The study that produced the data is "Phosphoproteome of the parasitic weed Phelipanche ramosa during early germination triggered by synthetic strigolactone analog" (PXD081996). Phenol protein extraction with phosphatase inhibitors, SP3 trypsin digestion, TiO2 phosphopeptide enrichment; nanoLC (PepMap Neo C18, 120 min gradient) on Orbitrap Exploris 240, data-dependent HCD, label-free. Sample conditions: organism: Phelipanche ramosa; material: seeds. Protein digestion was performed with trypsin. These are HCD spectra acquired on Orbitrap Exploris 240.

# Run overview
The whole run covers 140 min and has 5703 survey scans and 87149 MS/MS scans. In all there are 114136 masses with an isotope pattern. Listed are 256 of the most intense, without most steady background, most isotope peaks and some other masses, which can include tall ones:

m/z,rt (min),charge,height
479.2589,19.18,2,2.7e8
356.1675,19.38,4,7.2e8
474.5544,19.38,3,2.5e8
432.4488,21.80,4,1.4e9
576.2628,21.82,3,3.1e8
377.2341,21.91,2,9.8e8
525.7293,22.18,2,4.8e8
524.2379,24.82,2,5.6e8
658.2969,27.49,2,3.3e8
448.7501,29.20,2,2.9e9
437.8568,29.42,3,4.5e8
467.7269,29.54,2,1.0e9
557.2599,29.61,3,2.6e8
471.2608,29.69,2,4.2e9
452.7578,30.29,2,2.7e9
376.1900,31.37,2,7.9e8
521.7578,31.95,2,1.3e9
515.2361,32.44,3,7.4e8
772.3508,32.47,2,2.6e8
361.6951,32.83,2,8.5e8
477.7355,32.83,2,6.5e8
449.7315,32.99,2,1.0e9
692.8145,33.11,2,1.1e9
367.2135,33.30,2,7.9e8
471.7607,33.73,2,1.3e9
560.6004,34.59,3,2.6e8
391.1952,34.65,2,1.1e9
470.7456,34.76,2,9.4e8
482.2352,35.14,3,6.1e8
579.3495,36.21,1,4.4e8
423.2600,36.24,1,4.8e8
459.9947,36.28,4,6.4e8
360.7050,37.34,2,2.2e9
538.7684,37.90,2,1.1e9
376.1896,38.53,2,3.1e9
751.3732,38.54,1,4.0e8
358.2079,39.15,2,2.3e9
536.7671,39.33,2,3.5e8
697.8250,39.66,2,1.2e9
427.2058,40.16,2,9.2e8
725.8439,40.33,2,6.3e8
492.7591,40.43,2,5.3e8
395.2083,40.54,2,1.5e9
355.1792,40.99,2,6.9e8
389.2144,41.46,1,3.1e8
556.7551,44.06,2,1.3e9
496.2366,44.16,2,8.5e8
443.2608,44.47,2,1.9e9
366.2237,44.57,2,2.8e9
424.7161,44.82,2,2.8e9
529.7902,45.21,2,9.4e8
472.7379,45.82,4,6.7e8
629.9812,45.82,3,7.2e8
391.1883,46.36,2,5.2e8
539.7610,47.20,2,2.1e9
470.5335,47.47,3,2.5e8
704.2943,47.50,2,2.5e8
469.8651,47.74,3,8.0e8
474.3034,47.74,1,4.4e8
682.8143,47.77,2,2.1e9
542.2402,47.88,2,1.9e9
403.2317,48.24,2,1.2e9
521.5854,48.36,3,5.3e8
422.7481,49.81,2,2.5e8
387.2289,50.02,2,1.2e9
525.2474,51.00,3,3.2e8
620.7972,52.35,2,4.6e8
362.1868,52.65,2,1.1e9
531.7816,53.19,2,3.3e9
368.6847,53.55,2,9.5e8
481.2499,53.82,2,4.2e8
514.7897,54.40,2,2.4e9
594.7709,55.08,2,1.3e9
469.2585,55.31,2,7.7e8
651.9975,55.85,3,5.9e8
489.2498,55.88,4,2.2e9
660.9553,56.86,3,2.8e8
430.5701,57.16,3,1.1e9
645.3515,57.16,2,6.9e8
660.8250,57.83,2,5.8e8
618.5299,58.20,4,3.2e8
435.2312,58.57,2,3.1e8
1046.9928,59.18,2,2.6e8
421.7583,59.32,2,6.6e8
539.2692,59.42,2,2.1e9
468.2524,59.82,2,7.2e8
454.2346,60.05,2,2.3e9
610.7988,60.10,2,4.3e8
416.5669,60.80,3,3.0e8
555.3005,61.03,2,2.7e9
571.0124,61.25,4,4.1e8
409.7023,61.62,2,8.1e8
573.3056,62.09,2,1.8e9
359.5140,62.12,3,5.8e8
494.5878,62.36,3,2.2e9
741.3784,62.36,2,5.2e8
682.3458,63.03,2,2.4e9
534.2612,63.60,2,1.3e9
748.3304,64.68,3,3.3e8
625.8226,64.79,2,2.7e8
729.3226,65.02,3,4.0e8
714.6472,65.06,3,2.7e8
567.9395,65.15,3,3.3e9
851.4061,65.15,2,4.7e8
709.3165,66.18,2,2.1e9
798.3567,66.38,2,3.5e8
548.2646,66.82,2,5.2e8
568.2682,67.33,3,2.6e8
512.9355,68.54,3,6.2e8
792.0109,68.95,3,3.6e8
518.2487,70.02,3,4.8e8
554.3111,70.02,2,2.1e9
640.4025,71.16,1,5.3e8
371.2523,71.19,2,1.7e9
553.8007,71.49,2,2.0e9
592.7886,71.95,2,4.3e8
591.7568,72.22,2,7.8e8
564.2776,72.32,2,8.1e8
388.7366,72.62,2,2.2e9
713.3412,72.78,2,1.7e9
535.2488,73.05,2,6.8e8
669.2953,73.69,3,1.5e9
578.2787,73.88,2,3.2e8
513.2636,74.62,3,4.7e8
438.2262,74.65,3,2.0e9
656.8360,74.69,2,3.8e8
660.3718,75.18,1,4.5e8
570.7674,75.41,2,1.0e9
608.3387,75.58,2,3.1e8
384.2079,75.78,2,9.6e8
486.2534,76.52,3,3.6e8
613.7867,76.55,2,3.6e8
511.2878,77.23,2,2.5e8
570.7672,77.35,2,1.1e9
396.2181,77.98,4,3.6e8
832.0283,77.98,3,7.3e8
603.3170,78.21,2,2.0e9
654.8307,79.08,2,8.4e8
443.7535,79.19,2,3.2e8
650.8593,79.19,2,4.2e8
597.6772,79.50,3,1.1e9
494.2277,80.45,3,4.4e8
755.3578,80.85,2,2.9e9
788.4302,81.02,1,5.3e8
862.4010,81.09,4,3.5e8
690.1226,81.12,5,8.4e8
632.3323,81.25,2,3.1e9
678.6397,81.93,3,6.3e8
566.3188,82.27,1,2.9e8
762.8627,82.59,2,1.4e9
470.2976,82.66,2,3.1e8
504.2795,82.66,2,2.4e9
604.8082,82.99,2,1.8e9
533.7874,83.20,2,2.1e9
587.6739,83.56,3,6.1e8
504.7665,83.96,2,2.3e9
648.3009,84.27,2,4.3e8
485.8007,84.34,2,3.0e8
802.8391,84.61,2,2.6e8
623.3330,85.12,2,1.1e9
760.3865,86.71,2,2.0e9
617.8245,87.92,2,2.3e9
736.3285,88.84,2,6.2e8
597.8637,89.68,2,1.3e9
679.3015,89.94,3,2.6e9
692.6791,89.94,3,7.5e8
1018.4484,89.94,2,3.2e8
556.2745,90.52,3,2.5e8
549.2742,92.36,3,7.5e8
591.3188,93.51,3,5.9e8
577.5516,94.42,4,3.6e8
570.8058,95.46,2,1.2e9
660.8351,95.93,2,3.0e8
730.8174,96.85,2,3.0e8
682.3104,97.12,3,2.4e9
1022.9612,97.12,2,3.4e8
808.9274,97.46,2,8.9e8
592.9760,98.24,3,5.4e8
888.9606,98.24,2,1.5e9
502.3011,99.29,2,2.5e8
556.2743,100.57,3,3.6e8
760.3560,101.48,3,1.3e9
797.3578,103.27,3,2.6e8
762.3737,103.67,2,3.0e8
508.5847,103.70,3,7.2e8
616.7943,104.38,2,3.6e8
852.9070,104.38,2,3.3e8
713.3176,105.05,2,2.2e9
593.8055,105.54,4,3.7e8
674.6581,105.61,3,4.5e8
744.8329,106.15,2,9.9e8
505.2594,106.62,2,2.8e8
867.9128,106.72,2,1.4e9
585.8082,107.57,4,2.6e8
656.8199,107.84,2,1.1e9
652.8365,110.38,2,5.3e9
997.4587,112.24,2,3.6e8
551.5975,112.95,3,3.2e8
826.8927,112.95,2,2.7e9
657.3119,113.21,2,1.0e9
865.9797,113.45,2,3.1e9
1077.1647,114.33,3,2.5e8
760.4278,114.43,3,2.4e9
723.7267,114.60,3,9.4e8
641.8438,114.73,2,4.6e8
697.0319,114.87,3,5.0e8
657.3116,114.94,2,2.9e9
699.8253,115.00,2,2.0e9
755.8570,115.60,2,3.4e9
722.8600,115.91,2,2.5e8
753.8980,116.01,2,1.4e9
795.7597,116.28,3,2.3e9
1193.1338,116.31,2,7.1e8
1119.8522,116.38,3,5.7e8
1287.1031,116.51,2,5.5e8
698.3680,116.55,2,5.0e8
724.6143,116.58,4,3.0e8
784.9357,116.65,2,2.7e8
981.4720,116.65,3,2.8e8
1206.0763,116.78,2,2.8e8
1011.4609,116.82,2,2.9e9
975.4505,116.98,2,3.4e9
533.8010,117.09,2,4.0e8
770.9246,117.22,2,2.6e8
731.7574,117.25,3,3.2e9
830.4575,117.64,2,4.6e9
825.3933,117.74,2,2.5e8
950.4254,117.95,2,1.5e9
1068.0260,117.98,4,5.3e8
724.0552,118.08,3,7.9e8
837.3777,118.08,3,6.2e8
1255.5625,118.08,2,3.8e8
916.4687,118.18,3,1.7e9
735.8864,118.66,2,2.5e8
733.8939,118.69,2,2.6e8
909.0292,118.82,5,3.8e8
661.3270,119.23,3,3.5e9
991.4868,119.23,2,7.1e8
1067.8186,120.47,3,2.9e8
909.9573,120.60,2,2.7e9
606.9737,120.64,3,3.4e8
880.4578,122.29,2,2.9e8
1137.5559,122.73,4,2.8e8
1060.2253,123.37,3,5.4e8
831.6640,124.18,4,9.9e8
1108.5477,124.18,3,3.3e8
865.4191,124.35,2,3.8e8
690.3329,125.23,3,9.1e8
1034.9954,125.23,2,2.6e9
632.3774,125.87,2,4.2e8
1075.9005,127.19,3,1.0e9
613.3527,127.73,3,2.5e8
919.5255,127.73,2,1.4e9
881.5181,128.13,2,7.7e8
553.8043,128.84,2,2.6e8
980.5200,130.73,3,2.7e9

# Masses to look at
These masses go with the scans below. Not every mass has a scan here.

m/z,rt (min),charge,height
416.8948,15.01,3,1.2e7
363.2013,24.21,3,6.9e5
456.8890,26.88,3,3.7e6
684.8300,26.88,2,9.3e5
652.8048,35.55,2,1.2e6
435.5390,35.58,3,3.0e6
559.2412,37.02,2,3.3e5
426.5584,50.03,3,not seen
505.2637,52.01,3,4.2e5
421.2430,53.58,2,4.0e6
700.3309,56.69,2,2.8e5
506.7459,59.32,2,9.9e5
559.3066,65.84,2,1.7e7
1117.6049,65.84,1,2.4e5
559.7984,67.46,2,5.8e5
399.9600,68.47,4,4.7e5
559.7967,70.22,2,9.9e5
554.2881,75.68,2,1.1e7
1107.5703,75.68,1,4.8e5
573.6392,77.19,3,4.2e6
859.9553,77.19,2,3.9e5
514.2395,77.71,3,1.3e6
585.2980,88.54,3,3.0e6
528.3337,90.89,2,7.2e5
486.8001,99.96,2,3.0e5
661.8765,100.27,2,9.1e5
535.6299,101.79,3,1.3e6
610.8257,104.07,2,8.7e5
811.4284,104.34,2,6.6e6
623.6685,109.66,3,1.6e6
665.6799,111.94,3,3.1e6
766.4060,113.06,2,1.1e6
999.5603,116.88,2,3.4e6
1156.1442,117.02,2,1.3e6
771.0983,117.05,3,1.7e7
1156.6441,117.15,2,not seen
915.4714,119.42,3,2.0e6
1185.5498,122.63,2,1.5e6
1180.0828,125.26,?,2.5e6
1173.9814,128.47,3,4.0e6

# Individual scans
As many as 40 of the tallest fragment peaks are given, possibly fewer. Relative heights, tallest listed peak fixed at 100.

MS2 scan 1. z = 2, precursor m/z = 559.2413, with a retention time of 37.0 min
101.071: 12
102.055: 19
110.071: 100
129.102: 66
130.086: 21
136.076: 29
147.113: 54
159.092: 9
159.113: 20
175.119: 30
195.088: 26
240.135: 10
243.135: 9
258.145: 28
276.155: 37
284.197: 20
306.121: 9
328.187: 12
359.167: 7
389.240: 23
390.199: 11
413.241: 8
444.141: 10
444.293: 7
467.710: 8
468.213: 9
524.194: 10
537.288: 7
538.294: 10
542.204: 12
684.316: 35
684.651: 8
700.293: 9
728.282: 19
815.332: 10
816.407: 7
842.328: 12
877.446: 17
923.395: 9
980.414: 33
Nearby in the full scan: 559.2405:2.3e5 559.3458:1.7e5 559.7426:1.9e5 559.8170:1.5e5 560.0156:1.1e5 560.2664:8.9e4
Assigned peaks: {"102.055": "Imm-E", "110.071": "Imm-H", "129.102": "y1-H2O", "130.086": "y1-NH3", "147.113": "y1", "159.092": "Imm-W", "195.088": "b2", "258.145": "y2-H2O", "276.155": "y2", "306.121": "b3-H2O", "390.199": "y3", "524.194": "b5-H2O", "542.204": "b5", "700.293": "a6", "728.282": "b6", "842.328": "b7", "923.395": "y7", "980.414": "y8"}
Matches: {"HGESMWNEK": "99%"}

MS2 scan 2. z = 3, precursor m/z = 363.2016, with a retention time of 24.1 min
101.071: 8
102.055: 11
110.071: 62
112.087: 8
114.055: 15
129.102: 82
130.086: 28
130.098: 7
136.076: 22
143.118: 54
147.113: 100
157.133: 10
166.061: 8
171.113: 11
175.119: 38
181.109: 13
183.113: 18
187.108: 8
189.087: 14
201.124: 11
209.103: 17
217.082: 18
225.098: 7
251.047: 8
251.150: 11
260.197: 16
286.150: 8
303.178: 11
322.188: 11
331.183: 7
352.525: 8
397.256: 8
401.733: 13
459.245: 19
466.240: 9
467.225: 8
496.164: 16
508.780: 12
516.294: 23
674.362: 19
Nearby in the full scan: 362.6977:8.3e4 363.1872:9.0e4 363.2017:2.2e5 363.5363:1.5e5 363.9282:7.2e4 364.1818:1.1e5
Assigned peaks: {"110.071": "Imm-H", "129.102": "y1-H2O", "130.086": "y1-NH3", "136.076": "Imm-Y", "143.118": "a2", "147.113": "y1", "171.113": "b2", "251.150": "int(HL)", "260.197": "y2", "397.256": "y3", "401.733": "y6++", "459.245": "y7++", "508.780": "y8++", "674.362": "y5"}
Matches: {"AVDKNYHLK": "99%"}

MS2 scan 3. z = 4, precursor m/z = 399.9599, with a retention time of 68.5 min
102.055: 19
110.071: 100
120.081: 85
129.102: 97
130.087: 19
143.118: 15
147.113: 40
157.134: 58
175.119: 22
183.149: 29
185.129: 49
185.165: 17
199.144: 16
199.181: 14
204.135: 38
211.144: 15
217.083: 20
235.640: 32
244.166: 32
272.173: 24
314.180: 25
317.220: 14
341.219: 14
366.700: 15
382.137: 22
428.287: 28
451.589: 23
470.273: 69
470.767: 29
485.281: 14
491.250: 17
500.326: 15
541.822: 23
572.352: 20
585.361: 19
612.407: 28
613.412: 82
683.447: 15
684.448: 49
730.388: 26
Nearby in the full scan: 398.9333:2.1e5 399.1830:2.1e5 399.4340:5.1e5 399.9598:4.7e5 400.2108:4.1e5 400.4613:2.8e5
Assigned peaks: {"102.055": "Imm-E", "110.071": "Imm-H", "120.081": "Imm-F", "129.102": "y1-H2O", "130.087": "y1-NH3", "147.113": "y1", "204.135": "y2", "217.083": "a2", "314.180": "y8+++", "317.220": "y3", "382.137": "b3", "451.589": "y11+++", "470.767": "y8++", "730.388": "y6"}
Matches: {"DEHFKPLFEHIGK": "99%"}

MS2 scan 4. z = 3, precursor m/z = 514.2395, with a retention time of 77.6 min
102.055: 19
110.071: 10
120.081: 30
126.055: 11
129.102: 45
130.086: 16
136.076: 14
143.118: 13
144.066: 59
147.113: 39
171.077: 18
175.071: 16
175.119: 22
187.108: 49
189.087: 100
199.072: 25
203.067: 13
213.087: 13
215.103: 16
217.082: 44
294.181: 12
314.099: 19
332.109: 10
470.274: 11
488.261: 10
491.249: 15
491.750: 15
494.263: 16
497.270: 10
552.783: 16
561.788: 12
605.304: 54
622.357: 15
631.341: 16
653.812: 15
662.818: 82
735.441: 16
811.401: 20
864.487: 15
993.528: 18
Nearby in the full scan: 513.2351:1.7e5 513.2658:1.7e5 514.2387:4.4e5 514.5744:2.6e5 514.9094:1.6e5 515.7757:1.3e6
Assigned peaks: {"102.055": "Imm-E", "120.081": "Imm-F", "129.102": "y1-H2O", "130.086": "y1-NH3", "147.113": "y1", "175.071": "int(DS-CO)", "189.087": "a2", "199.072": "b2-H2O", "203.067": "int(DS)", "217.082": "b2", "294.181": "y2", "314.099": "b3-H2O", "332.109": "b3", "488.261": "y8-H2O++", "494.263": "y4", "497.270": "y8++", "552.783": "y9-H2O++", "561.788": "y9++", "605.304": "y10++", "622.357": "y5", "653.812": "y11-H2O++", "662.818": "y11++", "735.441": "y6", "864.487": "y7", "993.528": "y8"}
Matches: {"DTDSEEELKEAFK": "99%"}

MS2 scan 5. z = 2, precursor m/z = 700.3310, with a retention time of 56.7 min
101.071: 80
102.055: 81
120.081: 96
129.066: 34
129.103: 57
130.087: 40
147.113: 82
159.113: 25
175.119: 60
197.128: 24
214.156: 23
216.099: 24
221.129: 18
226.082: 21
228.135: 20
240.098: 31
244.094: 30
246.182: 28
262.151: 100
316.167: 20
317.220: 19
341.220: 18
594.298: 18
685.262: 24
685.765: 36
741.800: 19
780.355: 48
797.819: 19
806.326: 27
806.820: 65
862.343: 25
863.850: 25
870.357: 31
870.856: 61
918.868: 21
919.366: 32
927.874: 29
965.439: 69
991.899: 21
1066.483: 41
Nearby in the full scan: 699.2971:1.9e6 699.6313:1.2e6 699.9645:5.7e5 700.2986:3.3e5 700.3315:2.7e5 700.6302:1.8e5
Assigned peaks: {"101.071": "Imm-Q", "102.055": "Imm-E", "120.081": "Imm-F", "129.103": "y1-H2O", "130.087": "y1-NH3", "147.113": "y1", "159.113": "a2", "316.167": "b3-H2O", "594.298": "y5", "780.355": "y7", "965.439": "y9", "1066.483": "y10"}
Matches: {"VSFTGQGETQSMK": "90%"}

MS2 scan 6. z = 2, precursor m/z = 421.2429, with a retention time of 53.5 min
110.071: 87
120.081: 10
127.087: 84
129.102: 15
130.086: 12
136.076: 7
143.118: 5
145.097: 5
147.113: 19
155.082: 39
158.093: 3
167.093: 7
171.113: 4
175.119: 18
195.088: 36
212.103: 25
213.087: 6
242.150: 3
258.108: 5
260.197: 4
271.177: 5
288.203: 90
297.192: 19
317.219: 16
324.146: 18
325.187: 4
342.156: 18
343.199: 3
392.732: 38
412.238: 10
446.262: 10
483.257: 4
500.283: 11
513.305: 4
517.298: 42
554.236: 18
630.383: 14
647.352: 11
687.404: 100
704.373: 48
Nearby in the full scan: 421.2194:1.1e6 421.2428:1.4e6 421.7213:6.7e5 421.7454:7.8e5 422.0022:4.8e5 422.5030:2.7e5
Assigned peaks: {"127.087": "a2", "129.102": "y1-H2O", "130.086": "y1-NH3", "143.118": "int(GL-CO)", "147.113": "y1", "155.082": "b2", "171.113": "int(GL)", "212.103": "b3", "242.150": "int(GLA)", "258.108": "int(AEG)", "260.197": "y2", "297.192": "a4", "317.219": "y3", "325.187": "b4", "392.732": "y8++", "412.238": "prec-H2O++", "446.262": "y4", "517.298": "y5", "630.383": "y6", "687.404": "y7"}
Matches: {"GPGLAEGLK": "99%"}

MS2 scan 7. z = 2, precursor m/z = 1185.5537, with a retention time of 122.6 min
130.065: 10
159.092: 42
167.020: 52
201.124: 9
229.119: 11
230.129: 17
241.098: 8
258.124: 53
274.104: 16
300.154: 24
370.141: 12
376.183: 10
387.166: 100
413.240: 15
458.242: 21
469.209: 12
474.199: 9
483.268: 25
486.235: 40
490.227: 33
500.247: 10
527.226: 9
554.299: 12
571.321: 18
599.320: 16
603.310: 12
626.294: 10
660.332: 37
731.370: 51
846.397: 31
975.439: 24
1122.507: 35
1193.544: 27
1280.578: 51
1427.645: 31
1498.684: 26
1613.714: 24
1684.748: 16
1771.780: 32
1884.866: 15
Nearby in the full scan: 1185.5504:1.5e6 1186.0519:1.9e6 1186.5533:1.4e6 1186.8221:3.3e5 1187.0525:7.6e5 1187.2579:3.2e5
Assigned peaks: {"159.092": "Imm-W", "230.129": "a2", "258.124": "b2", "300.154": "int(AEV)", "387.166": "b3", "486.235": "b4", "571.321": "a5", "599.320": "b5", "846.397": "y8", "975.439": "y9", "1122.507": "y10", "1193.544": "y11", "1280.578": "y12", "1427.645": "y13", "1498.684": "y14", "1613.714": "y15", "1684.748": "y16", "1771.780": "y17", "1884.866": "y18"}
Matches: {"WAEVLSADAFSAFEDAGLDDIK": "90%"}

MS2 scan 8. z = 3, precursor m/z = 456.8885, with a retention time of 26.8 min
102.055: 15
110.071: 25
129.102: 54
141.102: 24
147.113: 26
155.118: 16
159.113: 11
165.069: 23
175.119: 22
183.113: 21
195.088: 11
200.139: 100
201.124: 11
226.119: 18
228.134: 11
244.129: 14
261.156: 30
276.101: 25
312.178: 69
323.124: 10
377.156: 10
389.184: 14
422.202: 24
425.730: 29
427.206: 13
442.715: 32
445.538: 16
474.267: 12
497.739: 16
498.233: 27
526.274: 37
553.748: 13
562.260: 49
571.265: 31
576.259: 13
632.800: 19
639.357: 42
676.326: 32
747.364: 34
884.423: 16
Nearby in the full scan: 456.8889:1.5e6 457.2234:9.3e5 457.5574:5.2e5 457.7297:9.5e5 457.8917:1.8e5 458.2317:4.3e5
Assigned peaks: {"102.055": "Imm-E", "110.071": "Imm-H", "129.102": "y1-H2O", "147.113": "y1", "200.139": "a2", "228.134": "b2", "244.129": "y2-NH3", "261.156": "y2", "442.715": "y8++", "474.267": "y4", "497.739": "y9-H2O++", "498.233": "y9-NH3++", "562.260": "y10-H2O++", "571.265": "y10++", "676.326": "y6", "747.364": "y7", "884.423": "y8"}
Matches: {"NIEQHASDNVNK": "99%"}

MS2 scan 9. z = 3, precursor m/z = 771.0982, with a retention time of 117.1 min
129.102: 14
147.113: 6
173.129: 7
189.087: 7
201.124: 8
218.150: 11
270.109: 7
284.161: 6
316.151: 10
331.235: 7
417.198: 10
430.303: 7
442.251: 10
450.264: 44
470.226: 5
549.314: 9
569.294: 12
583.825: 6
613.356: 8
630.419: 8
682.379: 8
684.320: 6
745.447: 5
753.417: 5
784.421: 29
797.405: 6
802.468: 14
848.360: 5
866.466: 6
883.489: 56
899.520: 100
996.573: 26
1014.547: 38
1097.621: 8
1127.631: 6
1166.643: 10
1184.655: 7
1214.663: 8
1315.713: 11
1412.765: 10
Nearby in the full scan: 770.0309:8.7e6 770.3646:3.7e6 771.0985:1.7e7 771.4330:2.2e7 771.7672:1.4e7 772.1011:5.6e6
Assigned peaks: {"129.102": "y1-H2O", "147.113": "y1", "189.087": "int(TS)", "201.124": "y2-NH3", "218.150": "y2", "270.109": "int(DPG)", "316.151": "int(SLD)", "331.235": "y3", "417.198": "int(TSLD)", "430.303": "y4", "442.251": "b8++", "450.264": "y9++", "470.226": "int(PGDSI)", "549.314": "b10++", "569.294": "int(PGDSIV)", "583.825": "b11-H2O++", "613.356": "b5", "630.419": "y6", "745.447": "y7", "784.421": "b7", "802.468": "y8", "866.466": "b8-NH3", "883.489": "b8", "899.520": "y9", "996.573": "b9", "1014.547": "y10", "1097.621": "b10", "1127.631": "y11", "1166.643": "b11-H2O", "1184.655": "b11", "1214.663": "y12", "1315.713": "y13", "1412.765": "b13"}
Matches: {"KLEELGNVLTSLDPGDSIVIAK": "99%"}

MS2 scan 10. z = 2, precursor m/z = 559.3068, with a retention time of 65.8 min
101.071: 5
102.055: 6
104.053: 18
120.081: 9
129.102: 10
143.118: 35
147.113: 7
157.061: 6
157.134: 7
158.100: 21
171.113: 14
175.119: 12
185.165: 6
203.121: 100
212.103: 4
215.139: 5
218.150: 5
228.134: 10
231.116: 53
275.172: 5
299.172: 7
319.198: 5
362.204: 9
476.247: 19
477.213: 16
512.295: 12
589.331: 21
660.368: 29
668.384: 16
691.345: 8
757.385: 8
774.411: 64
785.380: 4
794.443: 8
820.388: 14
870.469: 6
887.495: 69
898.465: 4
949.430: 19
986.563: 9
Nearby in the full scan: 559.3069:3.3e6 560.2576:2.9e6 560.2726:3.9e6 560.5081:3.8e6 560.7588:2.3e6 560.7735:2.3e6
Assigned peaks: {"104.053": "Imm-M", "129.102": "y1-H2O", "147.113": "y1", "203.121": "a2", "218.150": "y2", "228.134": "int(IN)", "231.116": "b2", "275.172": "y3", "299.172": "int(INA)", "362.204": "y4", "476.247": "y5", "589.331": "y6", "660.368": "y7", "757.385": "y8-NH3", "774.411": "y8", "870.469": "y9-NH3", "887.495": "y9", "986.563": "y10"}
Matches: {"MVINALNSGAK": "99%"}

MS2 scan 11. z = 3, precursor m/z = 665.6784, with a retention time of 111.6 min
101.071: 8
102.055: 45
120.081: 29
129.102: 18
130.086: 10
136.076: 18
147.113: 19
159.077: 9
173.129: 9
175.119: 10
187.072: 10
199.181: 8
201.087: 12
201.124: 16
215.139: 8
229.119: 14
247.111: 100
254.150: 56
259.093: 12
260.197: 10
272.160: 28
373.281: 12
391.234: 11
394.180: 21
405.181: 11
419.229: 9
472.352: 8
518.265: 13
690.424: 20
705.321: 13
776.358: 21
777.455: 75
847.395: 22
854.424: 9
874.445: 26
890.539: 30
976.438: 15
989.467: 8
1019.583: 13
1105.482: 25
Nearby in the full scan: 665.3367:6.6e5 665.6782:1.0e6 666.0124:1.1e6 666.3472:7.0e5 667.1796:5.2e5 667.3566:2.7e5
Assigned peaks: {"101.071": "Imm-Q", "102.055": "Imm-E", "120.081": "Imm-F", "129.102": "y1-H2O", "130.086": "y1-NH3", "147.113": "y1", "159.077": "a2", "173.129": "int(IS-CO)", "187.072": "b2", "201.087": "int(AE)", "201.124": "int(IS)", "259.093": "int(EE)", "260.197": "y2", "373.281": "y3", "405.181": "int(SSMV)", "472.352": "y4", "690.424": "y6", "705.321": "b6", "776.358": "b7", "777.455": "y7", "847.395": "b8", "890.539": "y8", "976.438": "b9", "1019.583": "y9", "1105.482": "b10"}
Matches: {"GEDKQFAAEEISSMVLIK": "99%"}

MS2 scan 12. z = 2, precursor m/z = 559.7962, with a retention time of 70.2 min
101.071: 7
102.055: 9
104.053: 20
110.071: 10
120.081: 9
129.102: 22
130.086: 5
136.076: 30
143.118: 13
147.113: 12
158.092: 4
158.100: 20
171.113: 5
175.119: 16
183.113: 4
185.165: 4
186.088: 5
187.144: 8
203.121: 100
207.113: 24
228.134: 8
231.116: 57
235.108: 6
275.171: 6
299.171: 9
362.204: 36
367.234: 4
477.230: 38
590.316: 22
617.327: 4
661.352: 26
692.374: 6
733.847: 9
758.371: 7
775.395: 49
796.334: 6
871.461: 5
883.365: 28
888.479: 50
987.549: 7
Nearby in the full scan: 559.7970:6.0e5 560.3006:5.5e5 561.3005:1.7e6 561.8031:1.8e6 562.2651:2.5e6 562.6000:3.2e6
Relative to scan 10, this peptide measures about 0.98 Da heavier. Recurring here: scan 10's b2, y1, y3 and y4. Shifted by that mass: that scan's y5 to 477.230, y6 to 590.316, y7 to 661.352, y8 to 775.395, y9 to 888.479.
Assigned peaks: {"104.053": "Imm-M", "129.102": "y1-H2O", "130.086": "y1-NH3", "147.113": "y1", "158.092": "int(NA-CO)", "186.088": "int(NA)", "203.121": "a2", "228.134": "int(IN)", "231.116": "b2", "275.171": "y3", "299.171": "int(INA)", "362.204": "y4", "477.230": "y5", "590.316": "y6", "661.352": "y7", "758.371": "y8-NH3", "775.395": "y8", "871.461": "y9-NH3", "888.479": "y9", "987.549": "y10"}
Matches: {"MVINALN(+0.98)SGAK": "99%"}

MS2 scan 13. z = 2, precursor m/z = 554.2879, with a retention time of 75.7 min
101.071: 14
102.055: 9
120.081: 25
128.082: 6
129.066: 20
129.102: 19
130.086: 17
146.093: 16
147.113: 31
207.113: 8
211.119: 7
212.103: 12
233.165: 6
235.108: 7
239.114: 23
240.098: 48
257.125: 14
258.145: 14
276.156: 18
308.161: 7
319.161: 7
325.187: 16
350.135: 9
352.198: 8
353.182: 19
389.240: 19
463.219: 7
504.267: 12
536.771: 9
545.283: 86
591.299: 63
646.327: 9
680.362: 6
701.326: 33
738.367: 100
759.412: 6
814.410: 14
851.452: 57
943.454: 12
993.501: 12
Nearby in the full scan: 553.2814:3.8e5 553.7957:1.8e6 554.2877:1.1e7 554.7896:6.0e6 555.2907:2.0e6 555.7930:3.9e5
Assigned peaks: {"101.071": "a1", "102.055": "Imm-E", "120.081": "Imm-F", "129.102": "y1-H2O", "130.086": "y1-NH3", "147.113": "y1", "207.113": "int(FS-CO)", "235.108": "int(FS)", "239.114": "b2-H2O", "240.098": "b2-NH3", "257.125": "b2", "258.145": "y2-H2O", "276.156": "y2", "350.135": "int(FSD)", "352.198": "b3-H2O", "353.182": "b3-NH3", "389.240": "y3", "463.219": "int(IFSD)", "504.267": "y4", "545.283": "prec-H2O++", "591.299": "y5", "701.326": "b6-H2O", "738.367": "y6", "814.410": "b7-H2O", "851.452": "y7", "943.454": "b8-H2O"}
Matches: {"QQIFSDLEK": "99%"}

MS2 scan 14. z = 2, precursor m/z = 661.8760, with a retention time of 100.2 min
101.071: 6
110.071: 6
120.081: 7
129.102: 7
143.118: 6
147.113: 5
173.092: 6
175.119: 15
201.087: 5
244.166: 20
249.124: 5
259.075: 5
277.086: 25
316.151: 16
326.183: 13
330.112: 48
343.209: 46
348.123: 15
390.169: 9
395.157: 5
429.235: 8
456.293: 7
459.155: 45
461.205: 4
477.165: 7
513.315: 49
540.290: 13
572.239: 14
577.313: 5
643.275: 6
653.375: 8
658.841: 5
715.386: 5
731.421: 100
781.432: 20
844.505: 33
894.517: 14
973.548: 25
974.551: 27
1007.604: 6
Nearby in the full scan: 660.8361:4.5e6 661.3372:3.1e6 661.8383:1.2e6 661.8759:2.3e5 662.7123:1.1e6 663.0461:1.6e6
Assigned peaks: nothing assigned
Matches: unassigned

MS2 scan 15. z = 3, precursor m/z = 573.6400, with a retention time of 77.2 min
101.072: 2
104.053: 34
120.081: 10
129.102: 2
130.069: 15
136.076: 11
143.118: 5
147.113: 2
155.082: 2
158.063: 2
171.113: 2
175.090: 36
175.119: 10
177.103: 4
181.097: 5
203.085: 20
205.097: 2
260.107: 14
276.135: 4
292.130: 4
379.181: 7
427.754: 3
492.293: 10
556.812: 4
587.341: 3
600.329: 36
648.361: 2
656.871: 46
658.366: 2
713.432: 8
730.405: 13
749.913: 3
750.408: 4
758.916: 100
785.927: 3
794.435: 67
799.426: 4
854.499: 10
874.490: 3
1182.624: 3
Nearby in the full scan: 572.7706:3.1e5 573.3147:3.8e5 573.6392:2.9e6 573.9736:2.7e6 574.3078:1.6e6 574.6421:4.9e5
Assigned peaks: {"101.072": "Imm-Q", "104.053": "Imm-M", "120.081": "Imm-F", "175.090": "a2", "175.119": "y1", "177.103": "int(GF-CO)", "203.085": "b2", "205.097": "int(GF)", "260.107": "b3", "276.135": "int(AGF)", "492.293": "y8++", "556.812": "y9++", "600.329": "y10++", "648.361": "y11-NH3++", "656.871": "y11++", "713.432": "y6", "730.405": "y12++", "749.913": "y13-H2O++", "750.408": "y13-NH3++", "758.916": "y13++", "785.927": "y14-NH3++", "794.435": "y14++", "1182.624": "y10-NH3"}
Matches: {"MAGFLSENRPVQTLR": "99%"}

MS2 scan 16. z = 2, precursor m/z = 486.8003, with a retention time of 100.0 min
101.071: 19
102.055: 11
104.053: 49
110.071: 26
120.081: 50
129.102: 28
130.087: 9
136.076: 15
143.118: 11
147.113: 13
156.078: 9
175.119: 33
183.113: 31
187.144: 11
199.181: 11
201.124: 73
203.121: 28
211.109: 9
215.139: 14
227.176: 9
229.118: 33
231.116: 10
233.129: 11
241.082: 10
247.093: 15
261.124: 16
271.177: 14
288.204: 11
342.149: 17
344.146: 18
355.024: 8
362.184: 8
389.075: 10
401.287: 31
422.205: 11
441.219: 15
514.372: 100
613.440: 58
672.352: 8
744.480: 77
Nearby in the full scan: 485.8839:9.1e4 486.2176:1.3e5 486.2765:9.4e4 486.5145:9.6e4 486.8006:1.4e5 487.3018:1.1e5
Assigned peaks: {"102.055": "a1", "104.053": "Imm-M", "175.119": "y1", "199.181": "int(IL-CO)", "201.124": "a2", "203.121": "int(VM-CO)", "211.109": "b2-H2O", "227.176": "int(IL)", "229.118": "b2", "231.116": "int(VM)", "271.177": "y2-NH3", "288.204": "y2", "342.149": "b3-H2O", "401.287": "y3", "441.219": "b4-H2O", "514.372": "y4", "613.440": "y5", "744.480": "y6"}
Matches: {"EVMVILIR": "99%"}

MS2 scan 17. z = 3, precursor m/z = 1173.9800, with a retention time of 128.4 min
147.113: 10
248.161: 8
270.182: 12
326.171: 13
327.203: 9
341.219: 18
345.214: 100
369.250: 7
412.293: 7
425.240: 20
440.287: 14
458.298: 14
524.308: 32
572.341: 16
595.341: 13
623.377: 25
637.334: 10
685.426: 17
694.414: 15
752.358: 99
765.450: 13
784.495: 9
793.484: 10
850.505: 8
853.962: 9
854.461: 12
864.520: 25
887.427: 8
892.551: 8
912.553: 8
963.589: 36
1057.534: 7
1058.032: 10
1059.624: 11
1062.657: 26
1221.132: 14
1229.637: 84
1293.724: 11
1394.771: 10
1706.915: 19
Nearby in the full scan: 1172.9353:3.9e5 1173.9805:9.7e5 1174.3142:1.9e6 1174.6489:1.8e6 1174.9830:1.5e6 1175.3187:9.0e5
Assigned peaks: nothing assigned
Matches: no peptide assigned

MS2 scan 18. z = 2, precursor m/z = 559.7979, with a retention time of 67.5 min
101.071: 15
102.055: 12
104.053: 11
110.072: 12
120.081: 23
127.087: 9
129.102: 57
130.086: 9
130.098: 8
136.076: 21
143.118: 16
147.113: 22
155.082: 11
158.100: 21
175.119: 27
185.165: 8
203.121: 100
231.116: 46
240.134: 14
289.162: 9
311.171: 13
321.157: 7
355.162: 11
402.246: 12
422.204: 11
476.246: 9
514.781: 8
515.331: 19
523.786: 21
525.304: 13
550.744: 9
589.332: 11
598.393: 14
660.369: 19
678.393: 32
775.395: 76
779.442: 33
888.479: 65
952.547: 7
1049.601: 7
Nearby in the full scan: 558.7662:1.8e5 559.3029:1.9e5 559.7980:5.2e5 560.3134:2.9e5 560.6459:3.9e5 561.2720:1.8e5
Same precursor as scan 12, but 3 min earlier. A modification may sit on another residue here, which would move the fragments between the two sites. Recurring here: that scan's b2, y1, y8 and y9.
Assigned peaks: {"104.053": "Imm-M", "129.102": "y1-H2O", "130.086": "y1-NH3", "147.113": "y1", "203.121": "a2", "231.116": "b2", "476.246": "y5", "589.332": "y6", "660.369": "y7", "775.395": "y8", "888.479": "y9"}
Matches: {"MVIN(+0.98)ALNSGAK": "99%"}

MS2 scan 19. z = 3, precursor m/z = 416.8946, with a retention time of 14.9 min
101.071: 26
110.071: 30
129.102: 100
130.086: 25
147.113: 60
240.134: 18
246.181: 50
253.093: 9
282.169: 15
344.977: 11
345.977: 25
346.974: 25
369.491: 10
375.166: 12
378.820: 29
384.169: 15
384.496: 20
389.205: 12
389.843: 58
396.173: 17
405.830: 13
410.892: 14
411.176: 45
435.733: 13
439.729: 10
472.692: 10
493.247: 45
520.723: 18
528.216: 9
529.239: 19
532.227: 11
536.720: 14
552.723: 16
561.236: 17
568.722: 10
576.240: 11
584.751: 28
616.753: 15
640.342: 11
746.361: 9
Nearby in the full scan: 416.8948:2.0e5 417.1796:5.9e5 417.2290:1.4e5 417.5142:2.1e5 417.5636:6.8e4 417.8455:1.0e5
Assigned peaks: nothing assigned
Matches: no reliable match

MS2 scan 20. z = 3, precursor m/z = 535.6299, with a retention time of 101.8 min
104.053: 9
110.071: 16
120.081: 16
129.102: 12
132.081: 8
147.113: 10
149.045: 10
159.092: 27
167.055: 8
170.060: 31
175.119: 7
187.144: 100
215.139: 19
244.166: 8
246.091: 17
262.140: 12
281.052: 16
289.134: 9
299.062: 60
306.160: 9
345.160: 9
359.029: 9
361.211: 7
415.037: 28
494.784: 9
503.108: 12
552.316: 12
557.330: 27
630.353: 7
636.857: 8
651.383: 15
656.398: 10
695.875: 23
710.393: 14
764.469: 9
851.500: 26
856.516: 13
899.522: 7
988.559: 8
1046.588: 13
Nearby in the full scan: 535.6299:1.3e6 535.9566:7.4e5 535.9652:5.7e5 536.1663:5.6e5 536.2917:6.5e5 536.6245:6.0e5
Assigned peaks: nothing assigned
Matches: no reliable match

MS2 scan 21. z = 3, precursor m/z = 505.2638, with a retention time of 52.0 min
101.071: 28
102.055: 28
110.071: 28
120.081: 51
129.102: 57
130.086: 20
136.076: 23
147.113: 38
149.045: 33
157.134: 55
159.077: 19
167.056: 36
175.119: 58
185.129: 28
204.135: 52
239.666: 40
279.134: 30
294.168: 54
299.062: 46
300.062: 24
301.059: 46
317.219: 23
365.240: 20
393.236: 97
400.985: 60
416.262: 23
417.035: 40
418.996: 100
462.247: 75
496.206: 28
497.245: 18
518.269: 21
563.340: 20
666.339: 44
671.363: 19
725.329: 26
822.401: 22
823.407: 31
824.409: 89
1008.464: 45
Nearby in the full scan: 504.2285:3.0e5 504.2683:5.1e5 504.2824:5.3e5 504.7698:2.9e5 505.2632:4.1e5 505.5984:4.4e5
Assigned peaks: {"101.071": "Imm-Q", "102.055": "Imm-E", "110.071": "Imm-H", "120.081": "Imm-F", "129.102": "y1-H2O", "130.086": "y1-NH3", "147.113": "y1", "204.135": "y2", "294.168": "b2", "317.219": "y3", "365.240": "a3", "393.236": "b3", "563.340": "b5", "822.401": "y7", "1008.464": "y9"}
Matches: {"RHVIGEDDQFIGK": "70%", "RHVIGENDEFIGK": "30%"}

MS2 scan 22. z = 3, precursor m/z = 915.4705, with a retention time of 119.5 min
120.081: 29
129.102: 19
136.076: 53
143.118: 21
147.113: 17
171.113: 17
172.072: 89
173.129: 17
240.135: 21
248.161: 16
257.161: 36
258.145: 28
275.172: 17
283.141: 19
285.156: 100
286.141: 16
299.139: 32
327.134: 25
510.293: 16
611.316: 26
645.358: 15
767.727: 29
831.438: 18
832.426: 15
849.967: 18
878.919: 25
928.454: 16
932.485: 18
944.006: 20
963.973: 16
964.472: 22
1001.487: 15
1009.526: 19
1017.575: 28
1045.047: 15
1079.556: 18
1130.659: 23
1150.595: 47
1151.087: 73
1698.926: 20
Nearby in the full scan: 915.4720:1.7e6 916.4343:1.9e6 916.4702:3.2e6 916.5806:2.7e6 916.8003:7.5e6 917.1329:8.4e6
Assigned peaks: {"120.081": "Imm-F", "129.102": "y1-H2O", "136.076": "Imm-Y", "147.113": "y1", "299.139": "a2", "327.134": "b2", "645.358": "y6", "831.438": "y7", "932.485": "y8", "1079.556": "y9", "1150.595": "b9"}
Matches: {"YYLLTNRPEVSDTLFTWADLQAK": "75%", "YYLLTNRPEVSDTLFTWADLAQK": "15%"}

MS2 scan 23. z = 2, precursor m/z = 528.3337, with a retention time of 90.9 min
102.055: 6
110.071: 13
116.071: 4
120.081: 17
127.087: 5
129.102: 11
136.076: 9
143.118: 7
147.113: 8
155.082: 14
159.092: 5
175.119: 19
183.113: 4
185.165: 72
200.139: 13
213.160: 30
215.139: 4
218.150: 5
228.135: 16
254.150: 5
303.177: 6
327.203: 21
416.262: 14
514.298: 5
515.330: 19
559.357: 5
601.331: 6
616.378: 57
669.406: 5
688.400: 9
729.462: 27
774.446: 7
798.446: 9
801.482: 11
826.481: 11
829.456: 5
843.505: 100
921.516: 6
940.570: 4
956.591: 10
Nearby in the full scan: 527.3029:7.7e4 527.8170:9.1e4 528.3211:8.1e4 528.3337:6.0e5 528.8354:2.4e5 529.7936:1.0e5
Assigned peaks: {"175.119": "y1", "185.165": "a2", "200.139": "int(LN-CO)", "213.160": "b2", "215.139": "int(IT)", "228.135": "int(LN)", "303.177": "y2", "327.203": "b3", "416.262": "y3", "515.330": "y4", "616.378": "y5", "729.462": "y6", "826.481": "y7-NH3", "843.505": "y7", "956.591": "y8"}
Matches: {"VLNITVLQR": "99%"}

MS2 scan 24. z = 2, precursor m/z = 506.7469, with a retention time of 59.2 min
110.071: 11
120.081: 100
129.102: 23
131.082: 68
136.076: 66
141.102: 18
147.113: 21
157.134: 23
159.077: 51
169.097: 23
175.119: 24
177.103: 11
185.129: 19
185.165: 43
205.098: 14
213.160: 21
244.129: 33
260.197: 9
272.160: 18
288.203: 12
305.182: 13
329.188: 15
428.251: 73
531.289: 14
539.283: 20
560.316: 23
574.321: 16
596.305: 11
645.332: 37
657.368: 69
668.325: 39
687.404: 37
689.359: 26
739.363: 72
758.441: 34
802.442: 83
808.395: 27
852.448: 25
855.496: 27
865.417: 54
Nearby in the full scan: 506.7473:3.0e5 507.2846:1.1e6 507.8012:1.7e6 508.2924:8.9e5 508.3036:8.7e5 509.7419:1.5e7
Assigned peaks: {"120.081": "Imm-F", "136.076": "Imm-Y", "175.119": "y1", "177.103": "a2", "205.098": "b2", "288.203": "y2", "531.289": "y4", "645.332": "y5", "808.395": "y6", "865.417": "y7"}
Matches: {"FGYNNEIR": "99%"}

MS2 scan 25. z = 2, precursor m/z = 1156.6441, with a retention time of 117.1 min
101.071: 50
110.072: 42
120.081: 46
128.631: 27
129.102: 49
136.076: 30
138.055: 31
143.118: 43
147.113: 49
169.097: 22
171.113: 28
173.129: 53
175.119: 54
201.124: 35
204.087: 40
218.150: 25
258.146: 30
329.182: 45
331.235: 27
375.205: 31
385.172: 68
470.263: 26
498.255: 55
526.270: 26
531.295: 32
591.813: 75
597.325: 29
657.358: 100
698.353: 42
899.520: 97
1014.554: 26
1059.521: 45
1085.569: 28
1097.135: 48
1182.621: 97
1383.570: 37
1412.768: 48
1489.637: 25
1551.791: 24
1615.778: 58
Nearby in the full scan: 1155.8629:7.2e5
Assigned peaks: {"129.102": "y1-H2O", "147.113": "y1", "201.124": "y2-NH3", "218.150": "y2", "331.235": "y3", "899.520": "y9", "1014.554": "y10", "1412.768": "b13"}
Matches: {"KLEELGNVLTSLDPGDSIVIAK with an M+1 precursor": "60%"}

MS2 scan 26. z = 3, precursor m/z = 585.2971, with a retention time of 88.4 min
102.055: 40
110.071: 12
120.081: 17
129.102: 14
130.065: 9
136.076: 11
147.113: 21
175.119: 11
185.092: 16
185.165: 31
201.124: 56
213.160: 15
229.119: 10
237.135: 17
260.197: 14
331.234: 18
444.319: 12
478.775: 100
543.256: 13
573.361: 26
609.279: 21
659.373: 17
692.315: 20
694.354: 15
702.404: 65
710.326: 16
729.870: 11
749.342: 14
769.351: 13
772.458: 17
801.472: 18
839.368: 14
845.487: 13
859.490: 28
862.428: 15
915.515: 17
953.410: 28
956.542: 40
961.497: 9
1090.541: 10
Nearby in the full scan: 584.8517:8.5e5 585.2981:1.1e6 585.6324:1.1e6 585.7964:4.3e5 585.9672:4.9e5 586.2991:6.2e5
Assigned peaks: nothing assigned
Matches: unassigned

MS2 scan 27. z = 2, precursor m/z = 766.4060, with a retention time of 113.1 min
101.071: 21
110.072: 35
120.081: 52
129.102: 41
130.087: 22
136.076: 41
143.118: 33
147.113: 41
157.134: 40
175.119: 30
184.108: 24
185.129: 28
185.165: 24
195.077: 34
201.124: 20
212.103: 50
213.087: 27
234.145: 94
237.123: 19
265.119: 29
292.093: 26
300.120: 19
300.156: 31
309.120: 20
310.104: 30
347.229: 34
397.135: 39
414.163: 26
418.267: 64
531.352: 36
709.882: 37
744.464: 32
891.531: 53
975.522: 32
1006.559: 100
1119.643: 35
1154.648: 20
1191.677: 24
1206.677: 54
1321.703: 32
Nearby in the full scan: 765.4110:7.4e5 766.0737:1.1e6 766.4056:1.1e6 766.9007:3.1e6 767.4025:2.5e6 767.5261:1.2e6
Assigned peaks: {"120.081": "Imm-F", "129.102": "y1-H2O", "130.087": "y1-NH3", "147.113": "y1", "157.134": "int(IA-CO)", "184.108": "a2", "185.129": "int(IA)", "195.077": "b2-NH3", "201.124": "int(SI)", "212.103": "b2", "213.087": "int(PD)", "234.145": "y2", "300.120": "int(PDS)", "309.120": "b3-H2O", "310.104": "b3-NH3", "347.229": "y3", "397.135": "b4-NH3", "414.163": "b4", "418.267": "y4", "531.352": "y5", "744.464": "y7", "891.531": "y8"}
Matches: {"NPDSINFNVIAISK": "90%"}

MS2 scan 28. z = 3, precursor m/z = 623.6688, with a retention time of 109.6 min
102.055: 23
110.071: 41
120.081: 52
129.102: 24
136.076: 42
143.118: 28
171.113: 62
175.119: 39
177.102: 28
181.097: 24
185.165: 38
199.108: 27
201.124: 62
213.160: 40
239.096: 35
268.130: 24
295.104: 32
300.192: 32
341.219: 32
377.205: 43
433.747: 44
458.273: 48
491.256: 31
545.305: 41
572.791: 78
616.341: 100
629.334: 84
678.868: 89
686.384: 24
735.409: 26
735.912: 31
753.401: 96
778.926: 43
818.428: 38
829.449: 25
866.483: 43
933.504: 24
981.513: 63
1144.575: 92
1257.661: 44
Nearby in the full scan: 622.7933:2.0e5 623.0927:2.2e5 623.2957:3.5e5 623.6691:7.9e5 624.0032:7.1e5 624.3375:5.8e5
Assigned peaks: {"102.055": "Imm-E", "110.071": "Imm-H", "136.076": "Imm-Y", "171.113": "int(PT-CO)", "175.119": "y1", "181.097": "int(PT-H2O)", "185.165": "int(LV-CO)", "199.108": "int(PT)", "201.124": "int(SL)", "213.160": "int(LV)", "300.192": "int(SLV)", "377.205": "y6++", "433.747": "y7++", "491.256": "y8++", "545.305": "y4", "572.791": "y9++", "616.341": "y5", "629.334": "y10++", "678.868": "y11++", "735.409": "y12++", "735.912": "y12++ isotope", "753.401": "y6", "778.926": "y13++", "829.449": "y14++", "866.483": "y7", "981.513": "y8", "1144.575": "y9", "1257.661": "y10"}
Matches: {"GGPTSLVIYDIHALQER": "99%"}

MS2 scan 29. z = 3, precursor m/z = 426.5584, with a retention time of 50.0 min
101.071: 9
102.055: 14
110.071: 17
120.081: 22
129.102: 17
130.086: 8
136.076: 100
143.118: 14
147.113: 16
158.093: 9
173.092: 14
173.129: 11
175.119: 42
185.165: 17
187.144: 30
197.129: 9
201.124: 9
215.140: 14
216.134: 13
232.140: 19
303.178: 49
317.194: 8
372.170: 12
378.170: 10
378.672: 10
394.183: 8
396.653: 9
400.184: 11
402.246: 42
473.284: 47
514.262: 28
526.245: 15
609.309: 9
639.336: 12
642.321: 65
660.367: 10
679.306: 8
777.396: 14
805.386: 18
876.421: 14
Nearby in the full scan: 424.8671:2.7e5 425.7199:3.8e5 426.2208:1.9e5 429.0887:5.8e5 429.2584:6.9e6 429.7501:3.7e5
Assigned peaks: {"102.055": "Imm-E", "136.076": "Imm-Y", "158.093": "y1-NH3", "175.119": "y1", "303.178": "y3", "402.246": "y4", "473.284": "y5", "514.262": "b4", "639.336": "prec++", "642.321": "b6", "805.386": "b7", "876.421": "b8"}
Matches: {"RLEDAGYAVGAR": "99%"}

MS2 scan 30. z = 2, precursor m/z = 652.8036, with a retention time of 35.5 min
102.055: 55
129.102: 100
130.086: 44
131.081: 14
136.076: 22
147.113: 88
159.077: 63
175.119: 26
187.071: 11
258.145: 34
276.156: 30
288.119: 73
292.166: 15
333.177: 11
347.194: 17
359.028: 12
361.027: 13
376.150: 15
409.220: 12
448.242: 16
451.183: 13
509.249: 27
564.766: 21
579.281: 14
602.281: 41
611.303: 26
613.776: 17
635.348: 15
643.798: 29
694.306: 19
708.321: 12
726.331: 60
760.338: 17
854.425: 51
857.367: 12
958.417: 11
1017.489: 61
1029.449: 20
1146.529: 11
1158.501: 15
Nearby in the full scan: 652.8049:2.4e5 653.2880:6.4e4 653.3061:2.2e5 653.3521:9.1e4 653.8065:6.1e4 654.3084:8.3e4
Assigned peaks: {"102.055": "Imm-E", "129.102": "y1-H2O", "130.086": "y1-NH3", "131.081": "a2", "136.076": "Imm-Y", "147.113": "y1", "159.077": "b2", "187.071": "int(GE)", "258.145": "y2-H2O", "276.156": "y2", "288.119": "b3", "292.166": "int(YK)", "347.194": "y3", "448.242": "y4", "451.183": "b4", "509.249": "y8++", "564.766": "y9-H2O++", "579.281": "b5", "602.281": "y10++", "611.303": "y5", "643.798": "prec-H2O++", "694.306": "b6", "708.321": "y6-H2O", "726.331": "y6", "854.425": "y7", "857.367": "b7", "958.417": "b8", "1017.489": "y8", "1029.449": "b9", "1146.529": "y9", "1158.501": "b10"}
Matches: {"TGEYKDYTAEK": "99%"}

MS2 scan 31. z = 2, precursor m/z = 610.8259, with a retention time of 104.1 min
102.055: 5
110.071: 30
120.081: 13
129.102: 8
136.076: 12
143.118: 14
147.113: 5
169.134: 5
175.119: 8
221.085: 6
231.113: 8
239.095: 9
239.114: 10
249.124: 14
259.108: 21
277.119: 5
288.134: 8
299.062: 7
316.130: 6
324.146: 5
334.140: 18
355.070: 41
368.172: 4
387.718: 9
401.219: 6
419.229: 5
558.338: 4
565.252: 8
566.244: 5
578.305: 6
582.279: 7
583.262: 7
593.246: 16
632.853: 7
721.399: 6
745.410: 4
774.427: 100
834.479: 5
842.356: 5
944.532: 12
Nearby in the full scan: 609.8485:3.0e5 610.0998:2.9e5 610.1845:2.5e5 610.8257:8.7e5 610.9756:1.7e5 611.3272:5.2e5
Assigned peaks: {"102.055": "a1", "120.081": "Imm-F", "175.119": "y1", "249.124": "a2", "259.108": "b2-H2O", "277.119": "b2", "316.130": "b3-H2O", "334.140": "b3", "387.718": "y6++", "578.305": "y4", "774.427": "y6", "944.532": "y8"}
Matches: {"EFGIPVQFQR": "98%"}

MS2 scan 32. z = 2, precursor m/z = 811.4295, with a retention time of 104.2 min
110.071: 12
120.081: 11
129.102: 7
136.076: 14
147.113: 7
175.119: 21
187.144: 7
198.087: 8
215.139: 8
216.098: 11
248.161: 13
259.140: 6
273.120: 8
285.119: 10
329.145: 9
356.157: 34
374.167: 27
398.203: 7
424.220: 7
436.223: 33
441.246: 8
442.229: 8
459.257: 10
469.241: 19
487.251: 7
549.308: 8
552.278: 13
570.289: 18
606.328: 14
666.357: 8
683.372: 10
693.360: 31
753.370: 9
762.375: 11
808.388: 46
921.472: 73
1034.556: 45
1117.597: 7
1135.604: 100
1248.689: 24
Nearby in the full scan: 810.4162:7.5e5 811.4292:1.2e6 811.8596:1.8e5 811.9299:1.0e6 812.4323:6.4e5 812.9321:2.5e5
Assigned peaks: nothing assigned
Matches: no confident match

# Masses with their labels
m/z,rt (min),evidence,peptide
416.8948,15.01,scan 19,unknown
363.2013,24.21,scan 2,AVDKNYHLK
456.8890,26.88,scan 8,NIEQHASDNVNK
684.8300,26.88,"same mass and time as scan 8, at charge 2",NIEQHASDNVNK
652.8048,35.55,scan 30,TGEYKDYTAEK
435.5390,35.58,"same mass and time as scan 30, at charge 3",TGEYKDYTAEK
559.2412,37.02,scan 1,HGESMWNEK
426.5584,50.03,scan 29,RLEDAGYAVGAR
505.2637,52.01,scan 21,RHVIGEDDQFIGK (uncertain)
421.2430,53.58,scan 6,GPGLAEGLK
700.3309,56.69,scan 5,VSFTGQGETQSMK
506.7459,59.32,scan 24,FGYNNEIR
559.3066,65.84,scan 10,MVINALNSGAK
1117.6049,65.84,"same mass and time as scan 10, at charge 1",MVINALNSGAK
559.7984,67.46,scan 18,MVIN(+0.98)ALNSGAK
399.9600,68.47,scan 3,DEHFKPLFEHIGK
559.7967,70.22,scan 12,MVINALN(+0.98)SGAK
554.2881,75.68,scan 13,QQIFSDLEK
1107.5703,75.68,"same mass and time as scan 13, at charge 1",QQIFSDLEK
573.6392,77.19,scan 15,MAGFLSENRPVQTLR
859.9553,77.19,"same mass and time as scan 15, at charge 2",MAGFLSENRPVQTLR
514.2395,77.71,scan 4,DTDSEEELKEAFK
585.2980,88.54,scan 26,unknown
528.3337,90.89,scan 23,VLNITVLQR
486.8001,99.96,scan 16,EVMVILIR
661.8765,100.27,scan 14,unknown
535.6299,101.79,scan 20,unknown
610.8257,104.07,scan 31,EFGIPVQFQR
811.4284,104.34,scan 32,unknown
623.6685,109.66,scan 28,GGPTSLVIYDIHALQER
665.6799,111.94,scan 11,GEDKQFAAEEISSMVLIK
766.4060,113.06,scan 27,NPDSINFNVIAISK
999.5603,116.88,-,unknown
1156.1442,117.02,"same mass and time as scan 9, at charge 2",KLEELGNVLTSLDPGDSIVIAK
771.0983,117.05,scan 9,KLEELGNVLTSLDPGDSIVIAK
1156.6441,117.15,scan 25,KLEELGNVLTSLDPGDSIVIAK with an M+1 precursor (uncertain)
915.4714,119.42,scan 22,YYLLTNRPEVSDTLFTWADLQAK (uncertain)
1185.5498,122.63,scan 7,WAEVLSADAFSAFEDAGLDDIK
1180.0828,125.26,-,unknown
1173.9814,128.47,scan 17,unknown